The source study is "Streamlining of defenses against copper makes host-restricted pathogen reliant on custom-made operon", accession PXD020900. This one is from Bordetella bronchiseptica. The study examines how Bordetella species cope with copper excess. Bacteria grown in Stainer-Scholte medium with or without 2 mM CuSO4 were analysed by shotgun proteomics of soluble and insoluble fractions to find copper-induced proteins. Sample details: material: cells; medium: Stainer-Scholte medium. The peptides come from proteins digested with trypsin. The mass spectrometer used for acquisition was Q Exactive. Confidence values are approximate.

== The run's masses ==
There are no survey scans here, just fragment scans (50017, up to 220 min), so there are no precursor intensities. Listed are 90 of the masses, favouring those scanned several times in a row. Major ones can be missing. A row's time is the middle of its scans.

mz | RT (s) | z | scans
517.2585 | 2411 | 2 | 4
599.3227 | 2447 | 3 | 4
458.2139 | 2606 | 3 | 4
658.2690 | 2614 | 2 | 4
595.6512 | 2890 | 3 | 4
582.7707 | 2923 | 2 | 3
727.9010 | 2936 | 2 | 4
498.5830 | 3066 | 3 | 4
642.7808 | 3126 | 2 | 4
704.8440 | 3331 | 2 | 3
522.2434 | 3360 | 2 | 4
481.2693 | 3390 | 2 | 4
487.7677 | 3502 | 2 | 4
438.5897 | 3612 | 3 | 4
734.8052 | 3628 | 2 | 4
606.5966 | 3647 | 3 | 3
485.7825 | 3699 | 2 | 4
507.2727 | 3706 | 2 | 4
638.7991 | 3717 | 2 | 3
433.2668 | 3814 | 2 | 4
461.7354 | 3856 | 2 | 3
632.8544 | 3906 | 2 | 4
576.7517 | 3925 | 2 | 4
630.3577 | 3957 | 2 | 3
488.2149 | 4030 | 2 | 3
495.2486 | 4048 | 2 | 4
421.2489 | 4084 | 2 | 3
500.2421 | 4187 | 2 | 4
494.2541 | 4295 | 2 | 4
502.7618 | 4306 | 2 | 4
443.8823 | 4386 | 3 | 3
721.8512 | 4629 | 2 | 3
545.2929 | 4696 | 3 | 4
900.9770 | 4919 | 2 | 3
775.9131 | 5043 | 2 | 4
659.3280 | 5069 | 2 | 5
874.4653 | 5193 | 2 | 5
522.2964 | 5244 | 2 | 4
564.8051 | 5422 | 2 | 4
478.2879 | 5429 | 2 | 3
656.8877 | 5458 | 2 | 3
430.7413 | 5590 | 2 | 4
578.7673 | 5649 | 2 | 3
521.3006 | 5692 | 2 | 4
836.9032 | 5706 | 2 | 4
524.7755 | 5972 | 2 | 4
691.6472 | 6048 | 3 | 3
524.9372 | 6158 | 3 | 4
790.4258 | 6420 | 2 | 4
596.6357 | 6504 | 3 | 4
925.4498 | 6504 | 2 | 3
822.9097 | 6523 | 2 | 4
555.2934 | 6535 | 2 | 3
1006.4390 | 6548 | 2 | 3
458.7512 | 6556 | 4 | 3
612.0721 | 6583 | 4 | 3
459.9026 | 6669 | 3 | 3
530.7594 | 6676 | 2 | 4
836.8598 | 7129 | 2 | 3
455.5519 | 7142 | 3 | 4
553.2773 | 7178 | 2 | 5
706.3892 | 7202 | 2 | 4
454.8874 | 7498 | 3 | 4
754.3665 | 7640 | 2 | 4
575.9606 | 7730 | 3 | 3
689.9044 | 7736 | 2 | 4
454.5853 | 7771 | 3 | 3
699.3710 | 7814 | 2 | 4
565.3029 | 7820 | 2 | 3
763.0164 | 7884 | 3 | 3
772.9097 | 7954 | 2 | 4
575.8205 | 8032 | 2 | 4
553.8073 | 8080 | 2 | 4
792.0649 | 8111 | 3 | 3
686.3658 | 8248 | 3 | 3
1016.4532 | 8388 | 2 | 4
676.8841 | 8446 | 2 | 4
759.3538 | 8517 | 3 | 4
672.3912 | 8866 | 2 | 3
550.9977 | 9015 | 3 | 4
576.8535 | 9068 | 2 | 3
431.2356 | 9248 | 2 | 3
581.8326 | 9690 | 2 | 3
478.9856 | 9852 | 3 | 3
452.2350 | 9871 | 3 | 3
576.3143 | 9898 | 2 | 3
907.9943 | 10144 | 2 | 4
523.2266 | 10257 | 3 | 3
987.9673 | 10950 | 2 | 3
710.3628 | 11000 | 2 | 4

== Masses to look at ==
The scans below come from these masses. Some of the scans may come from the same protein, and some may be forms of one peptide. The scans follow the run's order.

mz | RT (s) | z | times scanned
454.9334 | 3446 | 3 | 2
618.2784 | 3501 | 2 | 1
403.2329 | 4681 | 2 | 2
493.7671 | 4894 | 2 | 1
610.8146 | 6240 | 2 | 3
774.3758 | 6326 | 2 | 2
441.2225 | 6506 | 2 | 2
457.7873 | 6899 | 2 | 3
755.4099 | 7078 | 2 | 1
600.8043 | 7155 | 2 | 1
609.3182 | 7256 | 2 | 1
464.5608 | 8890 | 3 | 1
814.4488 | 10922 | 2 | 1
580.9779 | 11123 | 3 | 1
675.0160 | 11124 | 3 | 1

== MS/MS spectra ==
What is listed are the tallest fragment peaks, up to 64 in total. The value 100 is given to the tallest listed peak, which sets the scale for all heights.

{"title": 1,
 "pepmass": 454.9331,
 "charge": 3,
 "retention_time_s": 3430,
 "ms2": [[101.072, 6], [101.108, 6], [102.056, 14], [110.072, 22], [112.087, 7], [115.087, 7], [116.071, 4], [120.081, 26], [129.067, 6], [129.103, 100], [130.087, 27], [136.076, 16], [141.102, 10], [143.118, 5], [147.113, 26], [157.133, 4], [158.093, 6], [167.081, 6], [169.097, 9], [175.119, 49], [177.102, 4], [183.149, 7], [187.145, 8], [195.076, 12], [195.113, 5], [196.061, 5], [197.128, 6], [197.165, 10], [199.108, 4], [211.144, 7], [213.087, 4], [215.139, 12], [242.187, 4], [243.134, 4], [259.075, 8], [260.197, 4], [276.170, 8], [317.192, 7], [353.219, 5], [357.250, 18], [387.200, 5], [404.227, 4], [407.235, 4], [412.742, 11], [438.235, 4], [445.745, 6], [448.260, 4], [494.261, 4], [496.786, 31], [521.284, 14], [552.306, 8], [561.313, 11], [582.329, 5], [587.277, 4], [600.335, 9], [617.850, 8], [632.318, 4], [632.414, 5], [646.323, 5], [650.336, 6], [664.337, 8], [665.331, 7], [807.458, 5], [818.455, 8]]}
Best match: KLEPAPLARPDR
Confidence: confident, 99%
From: 3-hydroxyacyl-CoA dehydrogenase, NAD binding domain protein (L490_1573, A0ABR4RGH4)
Fragment annotation:
175.12 y1
496.79 y9++
102.06 Imm-E
412.74 y7++
561.31 y10++
552.31 y10-H2O++
617.85 y11++
112.09 Imm-R-NH3
101.11 a1
158.09 y1-NH3
387.20 y3
353.22 b3-H2O
404.23 y7-NH3++
448.26 y8++
242.19 b2

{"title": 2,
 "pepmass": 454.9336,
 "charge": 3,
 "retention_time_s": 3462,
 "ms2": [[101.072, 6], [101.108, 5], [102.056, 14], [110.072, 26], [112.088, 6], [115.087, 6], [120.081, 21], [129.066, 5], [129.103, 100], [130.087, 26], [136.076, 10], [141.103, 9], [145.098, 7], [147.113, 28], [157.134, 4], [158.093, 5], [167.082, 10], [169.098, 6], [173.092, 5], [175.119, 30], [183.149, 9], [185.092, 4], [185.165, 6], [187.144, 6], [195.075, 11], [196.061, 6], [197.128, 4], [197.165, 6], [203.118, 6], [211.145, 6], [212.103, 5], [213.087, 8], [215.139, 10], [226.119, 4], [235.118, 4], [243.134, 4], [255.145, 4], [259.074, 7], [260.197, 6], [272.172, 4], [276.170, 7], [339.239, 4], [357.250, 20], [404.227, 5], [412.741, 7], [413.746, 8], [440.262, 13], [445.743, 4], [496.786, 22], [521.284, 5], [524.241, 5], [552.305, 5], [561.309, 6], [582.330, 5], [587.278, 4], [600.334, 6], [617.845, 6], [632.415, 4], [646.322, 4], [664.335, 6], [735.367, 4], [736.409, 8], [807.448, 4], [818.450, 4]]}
The same precursor as scan 1. Recurring here: that scan's y1, y7++, y9++, y10++ and y11++.
Best match: KLEPAPLARPDR
Confidence: fairly confident, 90%
From: 3-hydroxyacyl-CoA dehydrogenase, NAD binding domain protein (L490_1573, A0ABR4RGH4)
Fragment annotation:
175.12 y1
496.79 y9++
102.06 Imm-E
412.74 y7++
617.85 y11++
561.31 y10++
112.09 Imm-R-NH3
552.31 y10-H2O++
404.23 y7-NH3++
158.09 y1-NH3
101.11 a1
807.45 y7-NH3

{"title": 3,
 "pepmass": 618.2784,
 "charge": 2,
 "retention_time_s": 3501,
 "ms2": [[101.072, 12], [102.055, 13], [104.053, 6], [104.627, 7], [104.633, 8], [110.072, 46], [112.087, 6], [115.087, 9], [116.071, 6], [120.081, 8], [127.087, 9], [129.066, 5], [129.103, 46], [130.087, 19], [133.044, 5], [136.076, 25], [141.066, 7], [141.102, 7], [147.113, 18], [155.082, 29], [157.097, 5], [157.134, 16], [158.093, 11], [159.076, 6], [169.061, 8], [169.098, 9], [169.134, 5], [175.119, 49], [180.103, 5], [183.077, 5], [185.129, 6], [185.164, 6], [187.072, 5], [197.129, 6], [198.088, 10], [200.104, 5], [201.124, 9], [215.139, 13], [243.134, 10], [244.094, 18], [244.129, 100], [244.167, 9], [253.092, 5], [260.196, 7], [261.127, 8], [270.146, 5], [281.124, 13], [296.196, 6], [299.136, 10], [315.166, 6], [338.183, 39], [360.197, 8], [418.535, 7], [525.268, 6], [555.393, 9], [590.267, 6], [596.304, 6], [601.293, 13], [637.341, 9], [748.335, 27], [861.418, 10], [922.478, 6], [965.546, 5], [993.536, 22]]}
Best match: EGGMISAHDYR
Confidence: confident, 99%
From: 3-hydroxyacyl-CoA dehydrogenase, NAD binding domain protein (L490_1573, A0ABR4RGH4)
Fragment annotation:
175.12 y1
110.07 Imm-H
338.18 y2
748.34 y6
136.08 Imm-Y
244.09 b3
102.06 a1
158.09 y1-NH3
861.42 y7
169.06 b2-H2O
112.09 Imm-R-NH3
159.08 a2
590.27 y4
104.05 Imm-M
187.07 b2

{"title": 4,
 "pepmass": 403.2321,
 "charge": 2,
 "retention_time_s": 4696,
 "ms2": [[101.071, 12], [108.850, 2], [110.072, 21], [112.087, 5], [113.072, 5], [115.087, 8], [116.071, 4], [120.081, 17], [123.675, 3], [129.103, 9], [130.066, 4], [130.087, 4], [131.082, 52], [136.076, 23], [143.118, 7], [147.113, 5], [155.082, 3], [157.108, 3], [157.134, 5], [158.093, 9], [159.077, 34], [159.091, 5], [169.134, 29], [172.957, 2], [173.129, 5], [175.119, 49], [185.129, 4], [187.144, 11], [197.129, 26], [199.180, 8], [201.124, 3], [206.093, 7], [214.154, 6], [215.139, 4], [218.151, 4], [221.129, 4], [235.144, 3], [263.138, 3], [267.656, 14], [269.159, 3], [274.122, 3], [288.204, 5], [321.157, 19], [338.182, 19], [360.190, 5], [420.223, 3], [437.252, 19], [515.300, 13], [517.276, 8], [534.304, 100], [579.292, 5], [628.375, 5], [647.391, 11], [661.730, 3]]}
Best match: SALPVYR
Confidence: confident, 99%
From: 3-hydroxyacyl-CoA dehydrogenase, NAD binding domain protein (L490_1573, A0ABR4RGH4)
Fragment annotation:
534.30 y4
131.08 a2
175.12 y1
159.08 b2
169.13 int(PV-CO)
197.13 int(PV)
136.08 Imm-Y
437.25 y3
338.18 y2
321.16 y2-NH3
267.66 y4++
647.39 y5
158.09 y1-NH3
517.28 y4-NH3
112.09 Imm-R-NH3
157.13 int(AL-CO)
360.19 int(PVY)
185.13 int(AL)
420.22 y3-NH3
157.11 y1-H2O
235.14 int(VY-CO)
263.14 int(VY)

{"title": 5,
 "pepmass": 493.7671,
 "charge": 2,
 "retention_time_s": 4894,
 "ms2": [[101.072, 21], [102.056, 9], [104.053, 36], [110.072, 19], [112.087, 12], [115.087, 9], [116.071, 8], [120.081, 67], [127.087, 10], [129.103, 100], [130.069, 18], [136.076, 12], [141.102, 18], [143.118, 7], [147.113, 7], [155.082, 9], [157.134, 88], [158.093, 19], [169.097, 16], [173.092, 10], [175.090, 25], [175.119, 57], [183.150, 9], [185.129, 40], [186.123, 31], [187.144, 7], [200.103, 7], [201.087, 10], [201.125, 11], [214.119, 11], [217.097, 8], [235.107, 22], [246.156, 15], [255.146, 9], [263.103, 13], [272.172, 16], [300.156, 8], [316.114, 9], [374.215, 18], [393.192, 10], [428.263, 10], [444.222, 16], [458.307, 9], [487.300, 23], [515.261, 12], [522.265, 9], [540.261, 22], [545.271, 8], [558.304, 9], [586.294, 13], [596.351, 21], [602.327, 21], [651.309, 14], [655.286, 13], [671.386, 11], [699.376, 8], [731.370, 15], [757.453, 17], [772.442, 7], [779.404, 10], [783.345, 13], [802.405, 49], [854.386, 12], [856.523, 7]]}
Best match: AIAEDIAAGR
Confidence: confident, 99%
From: 3-hydroxyacyl-CoA dehydrogenase, NAD binding domain protein (L490_1573, A0ABR4RGH4)
Fragment annotation:
157.13 a2
175.12 y1
802.41 y8
185.13 b2
487.30 y5
602.33 y6
158.09 y1-NH3
374.22 y4
731.37 y7
112.09 Imm-R-NH3
393.19 y8-NH3++
316.11 int(AED)
102.06 Imm-E
300.16 int(DIA)
200.10 int(AAG)
Probably co-isolated: RATDAALKEFEAR/3 at m/z 493.26, with y2 246.16, b4 444.22, b5 515.26, y4 522.27, b6 586.29, y5 651.31, b7 699.38, y6 779.40

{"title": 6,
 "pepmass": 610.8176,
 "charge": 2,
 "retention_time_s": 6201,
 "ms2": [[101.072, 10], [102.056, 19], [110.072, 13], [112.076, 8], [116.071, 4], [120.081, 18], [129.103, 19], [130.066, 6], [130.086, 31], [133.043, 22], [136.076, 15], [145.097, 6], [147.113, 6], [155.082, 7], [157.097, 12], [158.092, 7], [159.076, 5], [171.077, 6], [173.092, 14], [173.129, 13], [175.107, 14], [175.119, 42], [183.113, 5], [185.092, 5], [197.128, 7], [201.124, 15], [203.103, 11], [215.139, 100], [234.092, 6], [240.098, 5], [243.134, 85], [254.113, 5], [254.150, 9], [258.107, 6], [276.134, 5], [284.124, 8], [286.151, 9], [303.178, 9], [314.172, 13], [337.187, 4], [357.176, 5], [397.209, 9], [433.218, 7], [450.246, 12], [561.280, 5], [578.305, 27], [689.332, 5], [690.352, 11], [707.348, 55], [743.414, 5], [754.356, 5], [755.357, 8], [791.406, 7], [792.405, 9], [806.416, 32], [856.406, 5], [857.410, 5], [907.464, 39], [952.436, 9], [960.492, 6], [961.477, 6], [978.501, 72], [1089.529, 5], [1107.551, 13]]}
Best match: LEATVEQFQR
Confidence: confident, 99%
From: 3-hydroxyacyl-CoA dehydrogenase, NAD binding domain protein (L490_1573, A0ABR4RGH4)
Fragment annotation:
215.14 a2
243.13 b2
978.50 y8
707.35 y5
175.12 y1
907.46 y7
806.42 y6
578.31 y4
102.06 Imm-E
120.08 Imm-F
201.12 int(TV)
173.09 int(AT)
173.13 int(TV-CO)
1107.55 y9
314.17 b3
450.25 y3
101.07 Imm-Q
397.21 b4-H2O
286.15 y2-NH3
303.18 y2
433.22 y3-NH3
158.09 y1-NH3
155.08 int(AT-H2O)
258.11 int(EQ)
960.49 y8-H2O
961.48 y8-NH3
145.10 int(AT-CO)
183.11 int(TV-H2O)
561.28 y4-NH3
357.18 int(VEQ)
1089.53 y9-H2O
276.13 int(QF)
689.33 y5-H2O
754.36 b7-NH3
240.10 int(EQ-H2O)

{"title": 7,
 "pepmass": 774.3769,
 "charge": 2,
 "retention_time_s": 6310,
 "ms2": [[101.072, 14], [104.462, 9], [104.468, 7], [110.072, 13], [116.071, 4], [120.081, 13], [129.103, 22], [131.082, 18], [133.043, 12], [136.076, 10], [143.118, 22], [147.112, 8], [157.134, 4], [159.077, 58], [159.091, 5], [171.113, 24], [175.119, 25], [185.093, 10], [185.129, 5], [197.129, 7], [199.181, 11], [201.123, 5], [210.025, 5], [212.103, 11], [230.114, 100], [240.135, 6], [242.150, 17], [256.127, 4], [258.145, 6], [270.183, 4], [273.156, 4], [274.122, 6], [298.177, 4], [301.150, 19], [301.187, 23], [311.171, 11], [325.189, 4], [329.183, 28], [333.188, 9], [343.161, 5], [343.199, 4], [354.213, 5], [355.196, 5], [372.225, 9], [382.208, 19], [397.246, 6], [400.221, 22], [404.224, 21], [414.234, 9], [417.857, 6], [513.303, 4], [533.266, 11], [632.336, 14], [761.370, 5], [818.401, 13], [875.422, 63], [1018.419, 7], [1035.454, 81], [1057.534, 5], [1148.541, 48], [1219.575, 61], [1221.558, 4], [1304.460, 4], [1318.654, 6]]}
Best match: SAAVALC(cam)GGEVEAGTR
Confidence: confident, 99%
From: 3-hydroxyacyl-CoA dehydrogenase, NAD binding domain protein (L490_1573, A0ABR4RGH4)
Fragment annotation:
230.11 b3
1035.45 y10
875.42 y9
1219.58 y12
159.08 b2
1148.54 y11
329.18 b4
175.12 y1
171.11 int(AV)
301.19 a4
143.12 int(AV-CO)
400.22 b5
404.22 y4
382.21 b5-H2O
131.08 a2
242.15 int(AAV)
632.34 y6
818.40 y8
133.04 Imm-C(cam)
533.27 y5
311.17 b4-H2O
212.10 b3-H2O
372.23 a5
333.19 y3
1018.42 y10-NH3
1318.65 y13
274.12 int(LC(cam))
185.13 int(AL)
343.16 int(GGEV)
157.13 int(AL-CO)
513.30 b6

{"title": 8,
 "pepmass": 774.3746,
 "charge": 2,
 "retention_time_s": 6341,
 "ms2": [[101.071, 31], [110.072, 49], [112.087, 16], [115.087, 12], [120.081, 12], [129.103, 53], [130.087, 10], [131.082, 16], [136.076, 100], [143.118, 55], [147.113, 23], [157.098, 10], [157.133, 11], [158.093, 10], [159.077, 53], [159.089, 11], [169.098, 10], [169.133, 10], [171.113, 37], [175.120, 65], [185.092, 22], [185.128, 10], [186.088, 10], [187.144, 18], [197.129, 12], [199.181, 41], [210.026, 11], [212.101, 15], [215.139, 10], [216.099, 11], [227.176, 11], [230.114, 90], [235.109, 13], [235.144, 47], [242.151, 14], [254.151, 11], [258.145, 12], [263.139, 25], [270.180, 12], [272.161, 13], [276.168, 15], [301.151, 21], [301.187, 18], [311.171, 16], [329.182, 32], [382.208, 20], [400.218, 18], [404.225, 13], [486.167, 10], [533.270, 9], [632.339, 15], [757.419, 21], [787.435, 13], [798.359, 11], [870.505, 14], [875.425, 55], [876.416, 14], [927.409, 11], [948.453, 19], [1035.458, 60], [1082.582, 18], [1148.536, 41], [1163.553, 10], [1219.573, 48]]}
Same precursor as scan 7. Shared peaks include scan 7's y1, y4, y5, y6, y9, y10, y11 and y12.
Best match: SAAVALC(cam)GGEVEAGTR
Confidence: confident, 99%
From: 3-hydroxyacyl-CoA dehydrogenase, NAD binding domain protein (L490_1573, A0ABR4RGH4)
Fragment annotation:
230.11 b3
175.12 y1
1035.46 y10
875.43 y9
159.08 b2
1219.57 y12
1148.54 y11
329.18 b4
382.21 b5-H2O
301.19 a4
400.22 b5
131.08 a2
112.09 Imm-R-NH3
311.17 b4-H2O
632.34 y6
212.10 b3-H2O
276.17 y2
242.15 int(AAV)
404.23 y4
158.09 y1-NH3
533.27 y5

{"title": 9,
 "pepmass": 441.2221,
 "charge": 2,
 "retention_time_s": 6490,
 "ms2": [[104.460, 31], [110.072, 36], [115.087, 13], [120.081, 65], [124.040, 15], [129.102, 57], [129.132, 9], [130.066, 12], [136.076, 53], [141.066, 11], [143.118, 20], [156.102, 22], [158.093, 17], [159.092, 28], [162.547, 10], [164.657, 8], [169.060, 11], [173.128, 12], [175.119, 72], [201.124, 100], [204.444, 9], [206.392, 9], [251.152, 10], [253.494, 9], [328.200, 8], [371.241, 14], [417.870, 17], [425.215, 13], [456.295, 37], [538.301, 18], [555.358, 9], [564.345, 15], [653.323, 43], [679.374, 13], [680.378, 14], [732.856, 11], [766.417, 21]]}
Best match: DIDISYR
Confidence: fairly confident, 90%
From: Glycosyltransferase, group 1 family protein (L490_4993, A0ABR4RJB8)
Fragment annotation:
201.12 a2
175.12 y1
136.08 Imm-Y
653.32 y5
766.42 y6
538.30 y4
158.09 y1-NH3
425.22 y3

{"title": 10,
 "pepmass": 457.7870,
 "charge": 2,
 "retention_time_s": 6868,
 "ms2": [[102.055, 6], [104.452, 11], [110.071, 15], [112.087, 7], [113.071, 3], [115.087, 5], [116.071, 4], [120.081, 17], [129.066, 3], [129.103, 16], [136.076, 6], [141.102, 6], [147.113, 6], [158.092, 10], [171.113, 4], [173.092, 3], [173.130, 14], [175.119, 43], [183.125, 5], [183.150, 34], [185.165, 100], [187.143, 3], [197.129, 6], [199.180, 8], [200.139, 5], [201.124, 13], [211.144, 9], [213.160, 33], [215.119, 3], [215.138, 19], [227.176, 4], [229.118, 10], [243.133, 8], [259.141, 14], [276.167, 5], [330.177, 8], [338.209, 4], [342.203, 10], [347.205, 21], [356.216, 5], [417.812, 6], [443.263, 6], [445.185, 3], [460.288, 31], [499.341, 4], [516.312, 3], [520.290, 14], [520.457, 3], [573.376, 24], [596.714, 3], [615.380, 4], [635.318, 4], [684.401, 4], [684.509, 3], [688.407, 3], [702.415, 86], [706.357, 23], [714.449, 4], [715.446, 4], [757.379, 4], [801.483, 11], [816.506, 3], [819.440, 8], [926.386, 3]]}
Best match: LVEIIATR
Confidence: confident, 99%
From: 3-hydroxyacyl-CoA dehydrogenase, NAD binding domain protein (L490_1573, A0ABR4RGH4)
Fragment annotation:
185.17 a2
702.42 y6
175.12 y1
213.16 b2
460.29 y4
573.38 y5
347.21 y3
215.14 int(EI-CO)
259.14 y2-NH3
201.12 int(VE-CO)
801.48 y7
229.12 int(VE)
158.09 y1-NH3
342.20 b3
330.18 y3-NH3
243.13 int(EI)
199.18 int(II-CO)
112.09 Imm-R-NH3
443.26 y4-NH3
102.06 Imm-E
276.17 y2
356.22 int(EII)
684.40 y6-H2O
227.18 int(II)
338.21 int(EII-H2O)
173.09 int(AT)

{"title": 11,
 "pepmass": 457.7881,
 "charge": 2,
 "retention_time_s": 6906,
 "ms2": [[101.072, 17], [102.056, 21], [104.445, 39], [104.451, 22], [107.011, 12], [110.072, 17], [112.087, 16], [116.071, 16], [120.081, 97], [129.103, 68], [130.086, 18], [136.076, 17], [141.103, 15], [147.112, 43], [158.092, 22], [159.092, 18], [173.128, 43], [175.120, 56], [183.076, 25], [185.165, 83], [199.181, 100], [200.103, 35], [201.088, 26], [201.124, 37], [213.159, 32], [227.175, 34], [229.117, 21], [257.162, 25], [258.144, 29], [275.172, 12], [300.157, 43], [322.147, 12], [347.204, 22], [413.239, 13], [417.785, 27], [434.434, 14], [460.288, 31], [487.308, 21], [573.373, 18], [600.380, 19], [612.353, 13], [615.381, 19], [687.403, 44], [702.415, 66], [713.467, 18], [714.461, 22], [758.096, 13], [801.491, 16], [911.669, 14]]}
The same precursor as scan 10. Shared peaks include scan 10's b2, y1, y3, y4, y5, y6 and y7.
Best match: LVEIIATR
Confidence: confident, 99%
From: 3-hydroxyacyl-CoA dehydrogenase, NAD binding domain protein (L490_1573, A0ABR4RGH4)
Fragment annotation:
185.17 a2
702.42 y6
175.12 y1
213.16 b2
460.29 y4
158.09 y1-NH3
347.20 y3
102.06 Imm-E
573.37 y5
801.49 y7
112.09 Imm-R-NH3

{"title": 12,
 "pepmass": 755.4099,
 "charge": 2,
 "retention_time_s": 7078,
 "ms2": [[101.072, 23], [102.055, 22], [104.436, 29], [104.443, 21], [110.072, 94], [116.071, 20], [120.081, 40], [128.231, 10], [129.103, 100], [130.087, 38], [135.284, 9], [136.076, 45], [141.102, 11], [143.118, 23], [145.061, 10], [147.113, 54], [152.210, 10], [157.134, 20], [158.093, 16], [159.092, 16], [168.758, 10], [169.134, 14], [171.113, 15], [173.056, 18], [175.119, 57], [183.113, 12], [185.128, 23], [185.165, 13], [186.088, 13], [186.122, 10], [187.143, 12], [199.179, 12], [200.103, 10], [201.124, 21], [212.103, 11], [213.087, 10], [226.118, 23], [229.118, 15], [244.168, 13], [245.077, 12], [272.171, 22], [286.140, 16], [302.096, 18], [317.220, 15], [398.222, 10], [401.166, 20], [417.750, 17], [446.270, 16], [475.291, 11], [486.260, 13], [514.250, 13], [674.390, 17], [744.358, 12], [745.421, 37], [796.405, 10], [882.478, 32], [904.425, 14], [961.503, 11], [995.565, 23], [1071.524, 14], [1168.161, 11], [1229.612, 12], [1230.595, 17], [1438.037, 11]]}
Best match: IGDEVLHAAQGTGLK as its M+1 isotope
Confidence: confident, 99%
From: Glycosyltransferase, group 1 family protein (L490_4993, A0ABR4RJB8)
Fragment annotation:
129.10 y1-H2O
110.07 Imm-H
147.11 y1
130.09 y1-NH3
745.42 y8
882.48 y9
995.57 y10
101.07 Imm-Q
143.12 a2
102.06 Imm-E
401.17 int(GDEV)
674.39 y7
286.14 b3
171.11 b2
317.22 y3
514.25 b5
486.26 a5
475.29 y5

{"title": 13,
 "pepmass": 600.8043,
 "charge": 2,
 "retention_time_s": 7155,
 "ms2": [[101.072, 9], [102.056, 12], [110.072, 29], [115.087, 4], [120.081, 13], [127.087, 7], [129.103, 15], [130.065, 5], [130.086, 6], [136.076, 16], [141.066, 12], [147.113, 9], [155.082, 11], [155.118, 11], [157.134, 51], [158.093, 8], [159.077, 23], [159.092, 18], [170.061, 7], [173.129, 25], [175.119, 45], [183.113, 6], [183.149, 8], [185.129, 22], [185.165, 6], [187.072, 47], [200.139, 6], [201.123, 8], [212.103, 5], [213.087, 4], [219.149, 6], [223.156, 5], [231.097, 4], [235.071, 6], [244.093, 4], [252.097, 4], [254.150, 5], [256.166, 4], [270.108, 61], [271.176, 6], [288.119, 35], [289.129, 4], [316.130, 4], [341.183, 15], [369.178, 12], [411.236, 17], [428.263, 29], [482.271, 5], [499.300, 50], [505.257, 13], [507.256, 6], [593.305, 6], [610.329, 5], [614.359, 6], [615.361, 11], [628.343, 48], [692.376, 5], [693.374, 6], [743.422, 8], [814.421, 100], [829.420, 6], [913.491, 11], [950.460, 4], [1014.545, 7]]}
Best match: GETVWEAPGVR
Confidence: confident, 99%
From: 3-hydroxyacyl-CoA dehydrogenase, NAD binding domain protein (L490_1573, A0ABR4RGH4)
Fragment annotation:
814.42 y7
270.11 b3-H2O
499.30 y5
628.34 y6
187.07 b2
175.12 y1
288.12 b3
428.26 y4
173.13 int(TV-CO)
159.08 a2
159.09 Imm-W
411.24 y4-NH3
102.06 Imm-E
369.18 b4-H2O
913.49 y8
155.08 int(PG)
158.09 y1-NH3
201.12 int(TV)
1014.55 y9
127.09 int(PG-CO)
183.11 int(TV-H2O)
482.27 y5-NH3
610.33 y6-H2O
254.15 int(PGV)
213.09 int(ET-H2O)
231.10 int(ET)
316.13 int(WE)

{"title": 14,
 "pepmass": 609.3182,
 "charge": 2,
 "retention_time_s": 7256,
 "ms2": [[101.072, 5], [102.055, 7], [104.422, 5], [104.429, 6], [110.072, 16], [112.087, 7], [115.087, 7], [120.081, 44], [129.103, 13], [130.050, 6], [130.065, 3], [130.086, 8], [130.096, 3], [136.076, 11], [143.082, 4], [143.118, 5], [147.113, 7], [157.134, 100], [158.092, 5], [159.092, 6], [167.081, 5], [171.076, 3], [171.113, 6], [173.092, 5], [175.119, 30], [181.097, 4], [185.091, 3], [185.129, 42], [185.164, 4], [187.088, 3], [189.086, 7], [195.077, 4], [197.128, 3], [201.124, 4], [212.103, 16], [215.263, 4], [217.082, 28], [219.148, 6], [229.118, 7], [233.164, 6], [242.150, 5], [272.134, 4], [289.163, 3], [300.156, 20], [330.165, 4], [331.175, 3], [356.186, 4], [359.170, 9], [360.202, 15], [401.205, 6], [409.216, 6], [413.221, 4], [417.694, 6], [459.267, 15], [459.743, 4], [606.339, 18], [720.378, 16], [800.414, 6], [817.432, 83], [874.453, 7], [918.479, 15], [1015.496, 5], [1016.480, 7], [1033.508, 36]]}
Best match: ALDTPNFVANR
Confidence: confident, 99%
From: 3-hydroxyacyl-CoA dehydrogenase, NAD binding domain protein (L490_1573, A0ABR4RGH4)
Fragment annotation:
157.13 a2
817.43 y7
120.08 Imm-F
185.13 b2
1033.51 y9
175.12 y1
217.08 int(DT)
300.16 b3
606.34 y5
720.38 y6
212.10 int(PN)
918.48 y8
459.27 y4
360.20 y3
359.17 int(PNF)
112.09 Imm-R-NH3
189.09 int(DT-CO)
229.12 int(LD)
1016.48 y9-NH3
401.21 b4
171.11 int(VA)
800.41 y7-NH3
409.22 y7++
1015.50 y9-H2O
143.12 int(VA-CO)
158.09 y1-NH3
330.17 int(LDT)
201.12 int(LD-CO)
459.74 y8++
272.13 y2-NH3
289.16 y2

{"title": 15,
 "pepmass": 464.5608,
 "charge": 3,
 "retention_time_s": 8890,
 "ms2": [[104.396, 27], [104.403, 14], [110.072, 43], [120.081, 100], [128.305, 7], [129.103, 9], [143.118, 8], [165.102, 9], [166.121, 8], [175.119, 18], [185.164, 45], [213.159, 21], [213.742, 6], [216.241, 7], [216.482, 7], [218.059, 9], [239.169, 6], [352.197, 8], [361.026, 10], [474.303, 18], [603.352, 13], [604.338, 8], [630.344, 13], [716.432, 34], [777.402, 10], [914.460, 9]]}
Best match: FC(cam)GIHFFNPPR
Confidence: fairly confident, 85%
From: 3-hydroxyacyl-CoA dehydrogenase, NAD binding domain protein (L490_1573, A0ABR4RGH4)
Fragment annotation:
120.08 Imm-F
110.07 Imm-H
175.12 y1
630.34 y5
777.40 y6
218.06 int(C(cam)G)
914.46 y7
352.20 y3-NH3

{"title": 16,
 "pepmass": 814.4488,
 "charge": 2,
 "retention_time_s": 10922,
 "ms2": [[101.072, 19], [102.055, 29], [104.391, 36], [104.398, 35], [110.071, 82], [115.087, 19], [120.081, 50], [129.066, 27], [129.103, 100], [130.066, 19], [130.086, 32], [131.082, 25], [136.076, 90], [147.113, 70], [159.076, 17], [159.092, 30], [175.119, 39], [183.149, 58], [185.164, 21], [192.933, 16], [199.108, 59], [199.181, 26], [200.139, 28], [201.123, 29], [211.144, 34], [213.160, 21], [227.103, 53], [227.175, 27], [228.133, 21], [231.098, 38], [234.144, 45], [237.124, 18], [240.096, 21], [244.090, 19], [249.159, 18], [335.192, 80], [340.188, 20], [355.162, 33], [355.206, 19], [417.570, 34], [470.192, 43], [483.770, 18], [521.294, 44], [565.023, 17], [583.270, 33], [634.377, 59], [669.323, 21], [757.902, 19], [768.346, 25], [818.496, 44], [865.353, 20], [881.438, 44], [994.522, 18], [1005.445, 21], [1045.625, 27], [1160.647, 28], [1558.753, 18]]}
Best match: LPEQDGGIAILSVTSK
Confidence: confident, 99%
From: 3-hydroxyacyl-CoA dehydrogenase, NAD binding domain protein (L490_1573, A0ABR4RGH4)
Fragment annotation:
129.10 y1-H2O
335.19 y3
147.11 y1
634.38 y6
183.15 a2
234.14 y2
881.44 b9
521.29 y5
818.50 y8
211.14 b2
583.27 b5
355.16 int(PEQ)
130.09 y1-NH3
102.06 Imm-E
1160.65 y12
1045.63 y11
228.13 int(GGI)
340.19 b3
101.07 Imm-Q
757.90 y15++
994.52 b10

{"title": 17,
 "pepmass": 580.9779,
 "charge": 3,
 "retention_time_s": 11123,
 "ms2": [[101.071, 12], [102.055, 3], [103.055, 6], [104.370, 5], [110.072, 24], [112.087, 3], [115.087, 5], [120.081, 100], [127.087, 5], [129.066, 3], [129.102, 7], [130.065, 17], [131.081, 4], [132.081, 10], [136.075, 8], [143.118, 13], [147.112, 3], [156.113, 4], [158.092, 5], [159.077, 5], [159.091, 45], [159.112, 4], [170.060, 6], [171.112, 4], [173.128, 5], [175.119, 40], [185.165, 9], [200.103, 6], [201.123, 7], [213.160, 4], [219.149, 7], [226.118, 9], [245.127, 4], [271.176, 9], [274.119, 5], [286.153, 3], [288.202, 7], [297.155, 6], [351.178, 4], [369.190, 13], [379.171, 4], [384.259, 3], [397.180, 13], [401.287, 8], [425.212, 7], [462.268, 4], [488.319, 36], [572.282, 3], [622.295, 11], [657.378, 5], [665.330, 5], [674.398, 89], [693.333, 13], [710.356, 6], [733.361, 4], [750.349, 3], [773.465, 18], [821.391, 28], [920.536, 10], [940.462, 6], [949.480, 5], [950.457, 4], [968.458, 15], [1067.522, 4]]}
Best match: ASTHPQAQFVWSLLR
Confidence: confident, 99%
From: 3-hydroxyacyl-CoA dehydrogenase, NAD binding domain protein (L490_1573, A0ABR4RGH4)
Fragment annotation:
120.08 Imm-F
674.40 y5
159.09 Imm-W
175.12 y1
488.32 y4
821.39 b8
110.07 Imm-H
773.47 y6
968.46 b9
397.18 b4
369.19 a4
693.33 b7
101.07 Imm-Q
622.30 b6
920.54 y7
271.18 y2-NH3
226.12 int(PQ)
401.29 y3
201.12 int(SL)
288.20 y2
425.21 int(PQAQ)
200.10 int(QA)
940.46 a9
297.16 int(PQA)
657.38 y5-NH3
159.08 b2
173.13 int(SL-CO)
158.09 y1-NH3
274.12 int(WS)
379.17 b4-H2O
950.46 b9-H2O
1067.52 b10
131.08 a2
112.09 Imm-R-NH3
286.15 int(VW)
384.26 y3-NH3
572.28 int(PQAQF)

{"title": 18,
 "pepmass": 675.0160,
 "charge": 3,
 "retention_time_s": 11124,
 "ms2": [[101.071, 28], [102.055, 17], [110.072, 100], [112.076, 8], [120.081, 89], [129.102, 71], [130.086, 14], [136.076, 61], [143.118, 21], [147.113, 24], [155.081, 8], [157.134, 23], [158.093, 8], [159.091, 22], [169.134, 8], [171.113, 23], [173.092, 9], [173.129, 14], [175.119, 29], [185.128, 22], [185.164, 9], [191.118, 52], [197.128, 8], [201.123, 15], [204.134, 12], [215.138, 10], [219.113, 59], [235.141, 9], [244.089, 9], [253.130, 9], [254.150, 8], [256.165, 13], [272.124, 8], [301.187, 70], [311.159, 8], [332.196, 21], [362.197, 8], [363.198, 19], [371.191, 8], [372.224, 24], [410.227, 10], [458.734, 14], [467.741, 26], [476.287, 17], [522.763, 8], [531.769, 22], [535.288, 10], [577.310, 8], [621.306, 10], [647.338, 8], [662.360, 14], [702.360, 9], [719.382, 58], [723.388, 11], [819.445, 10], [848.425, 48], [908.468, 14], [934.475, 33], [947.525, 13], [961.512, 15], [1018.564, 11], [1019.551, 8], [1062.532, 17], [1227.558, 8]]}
Best match: HTRPEVVDQLEGWLTSR
Confidence: confident, 99%
From: 3-hydroxyacyl-CoA dehydrogenase, NAD binding domain protein (L490_1573, A0ABR4RGH4)
Fragment annotation:
110.07 Imm-H
719.38 y6
848.43 y7
934.48 b8
175.12 y1
101.07 Imm-Q
467.74 b8++
159.09 Imm-W
531.77 b9++
363.20 y3
476.29 y4
1062.53 b9
102.06 Imm-E
961.51 y8
662.36 y5
458.73 b8-H2O++
621.31 b5
819.45 b7
410.23 b7++
702.36 b6-H2O
311.16 b5++
158.09 y1-NH3
371.19 int(QLE)
522.76 b9-H2O++

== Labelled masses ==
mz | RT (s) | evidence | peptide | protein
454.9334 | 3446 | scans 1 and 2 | KLEPAPLARPDR | 3-hydroxyacyl-CoA dehydrogenase, NAD binding domain protein (A0ABR4RGH4)
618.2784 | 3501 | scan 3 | EGGMISAHDYR | 3-hydroxyacyl-CoA dehydrogenase, NAD binding domain protein (A0ABR4RGH4)
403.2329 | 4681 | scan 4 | SALPVYR | 3-hydroxyacyl-CoA dehydrogenase, NAD binding domain protein (A0ABR4RGH4)
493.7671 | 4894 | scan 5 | AIAEDIAAGR | 3-hydroxyacyl-CoA dehydrogenase, NAD binding domain protein (A0ABR4RGH4)
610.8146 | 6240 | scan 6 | LEATVEQFQR | 3-hydroxyacyl-CoA dehydrogenase, NAD binding domain protein (A0ABR4RGH4)
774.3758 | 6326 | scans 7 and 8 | SAAVALC(cam)GGEVEAGTR | 3-hydroxyacyl-CoA dehydrogenase, NAD binding domain protein (A0ABR4RGH4)
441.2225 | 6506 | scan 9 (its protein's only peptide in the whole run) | DIDISYR | Glycosyltransferase, group 1 family protein (A0ABR4RJB8) (rests on one peptide)
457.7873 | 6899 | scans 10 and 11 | LVEIIATR | 3-hydroxyacyl-CoA dehydrogenase, NAD binding domain protein (A0ABR4RGH4)
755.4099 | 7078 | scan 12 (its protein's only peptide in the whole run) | IGDEVLHAAQGTGLK as its M+1 isotope | Glycosyltransferase, group 1 family protein (A0ABR4RJB8) (rests on one peptide)
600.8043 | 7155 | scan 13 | GETVWEAPGVR | 3-hydroxyacyl-CoA dehydrogenase, NAD binding domain protein (A0ABR4RGH4)
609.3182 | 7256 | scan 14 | ALDTPNFVANR | 3-hydroxyacyl-CoA dehydrogenase, NAD binding domain protein (A0ABR4RGH4)
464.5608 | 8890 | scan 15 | FC(cam)GIHFFNPPR | 3-hydroxyacyl-CoA dehydrogenase, NAD binding domain protein (A0ABR4RGH4)
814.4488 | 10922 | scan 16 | LPEQDGGIAILSVTSK | 3-hydroxyacyl-CoA dehydrogenase, NAD binding domain protein (A0ABR4RGH4)
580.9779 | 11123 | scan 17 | ASTHPQAQFVWSLLR | 3-hydroxyacyl-CoA dehydrogenase, NAD binding domain protein (A0ABR4RGH4)
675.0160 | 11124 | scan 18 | HTRPEVVDQLEGWLTSR | 3-hydroxyacyl-CoA dehydrogenase, NAD binding domain protein (A0ABR4RGH4)

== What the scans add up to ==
- Scans 1, 2, 3, 4, 5, 6, 7, 8, 10, 11, 13, 14, 15, 16, 17 and 18: 13 peptides of 3-hydroxyacyl-CoA dehydrogenase, NAD binding domain protein (L490_1573, A0ABR4RGH4). These scans cover residues 57-68, 142-152, 156-180, 188-198, 338-352, 401-410, 447-453, 470-480, 484-499, 554-563, 728-738 and 742-757 of its 796 residues.
- Scans 9 and 12: 2 peptides of Glycosyltransferase, group 1 family protein (L490_4993, A0ABR4RJB8). These scans cover residues 163-169 and 187-201 of its 875 residues.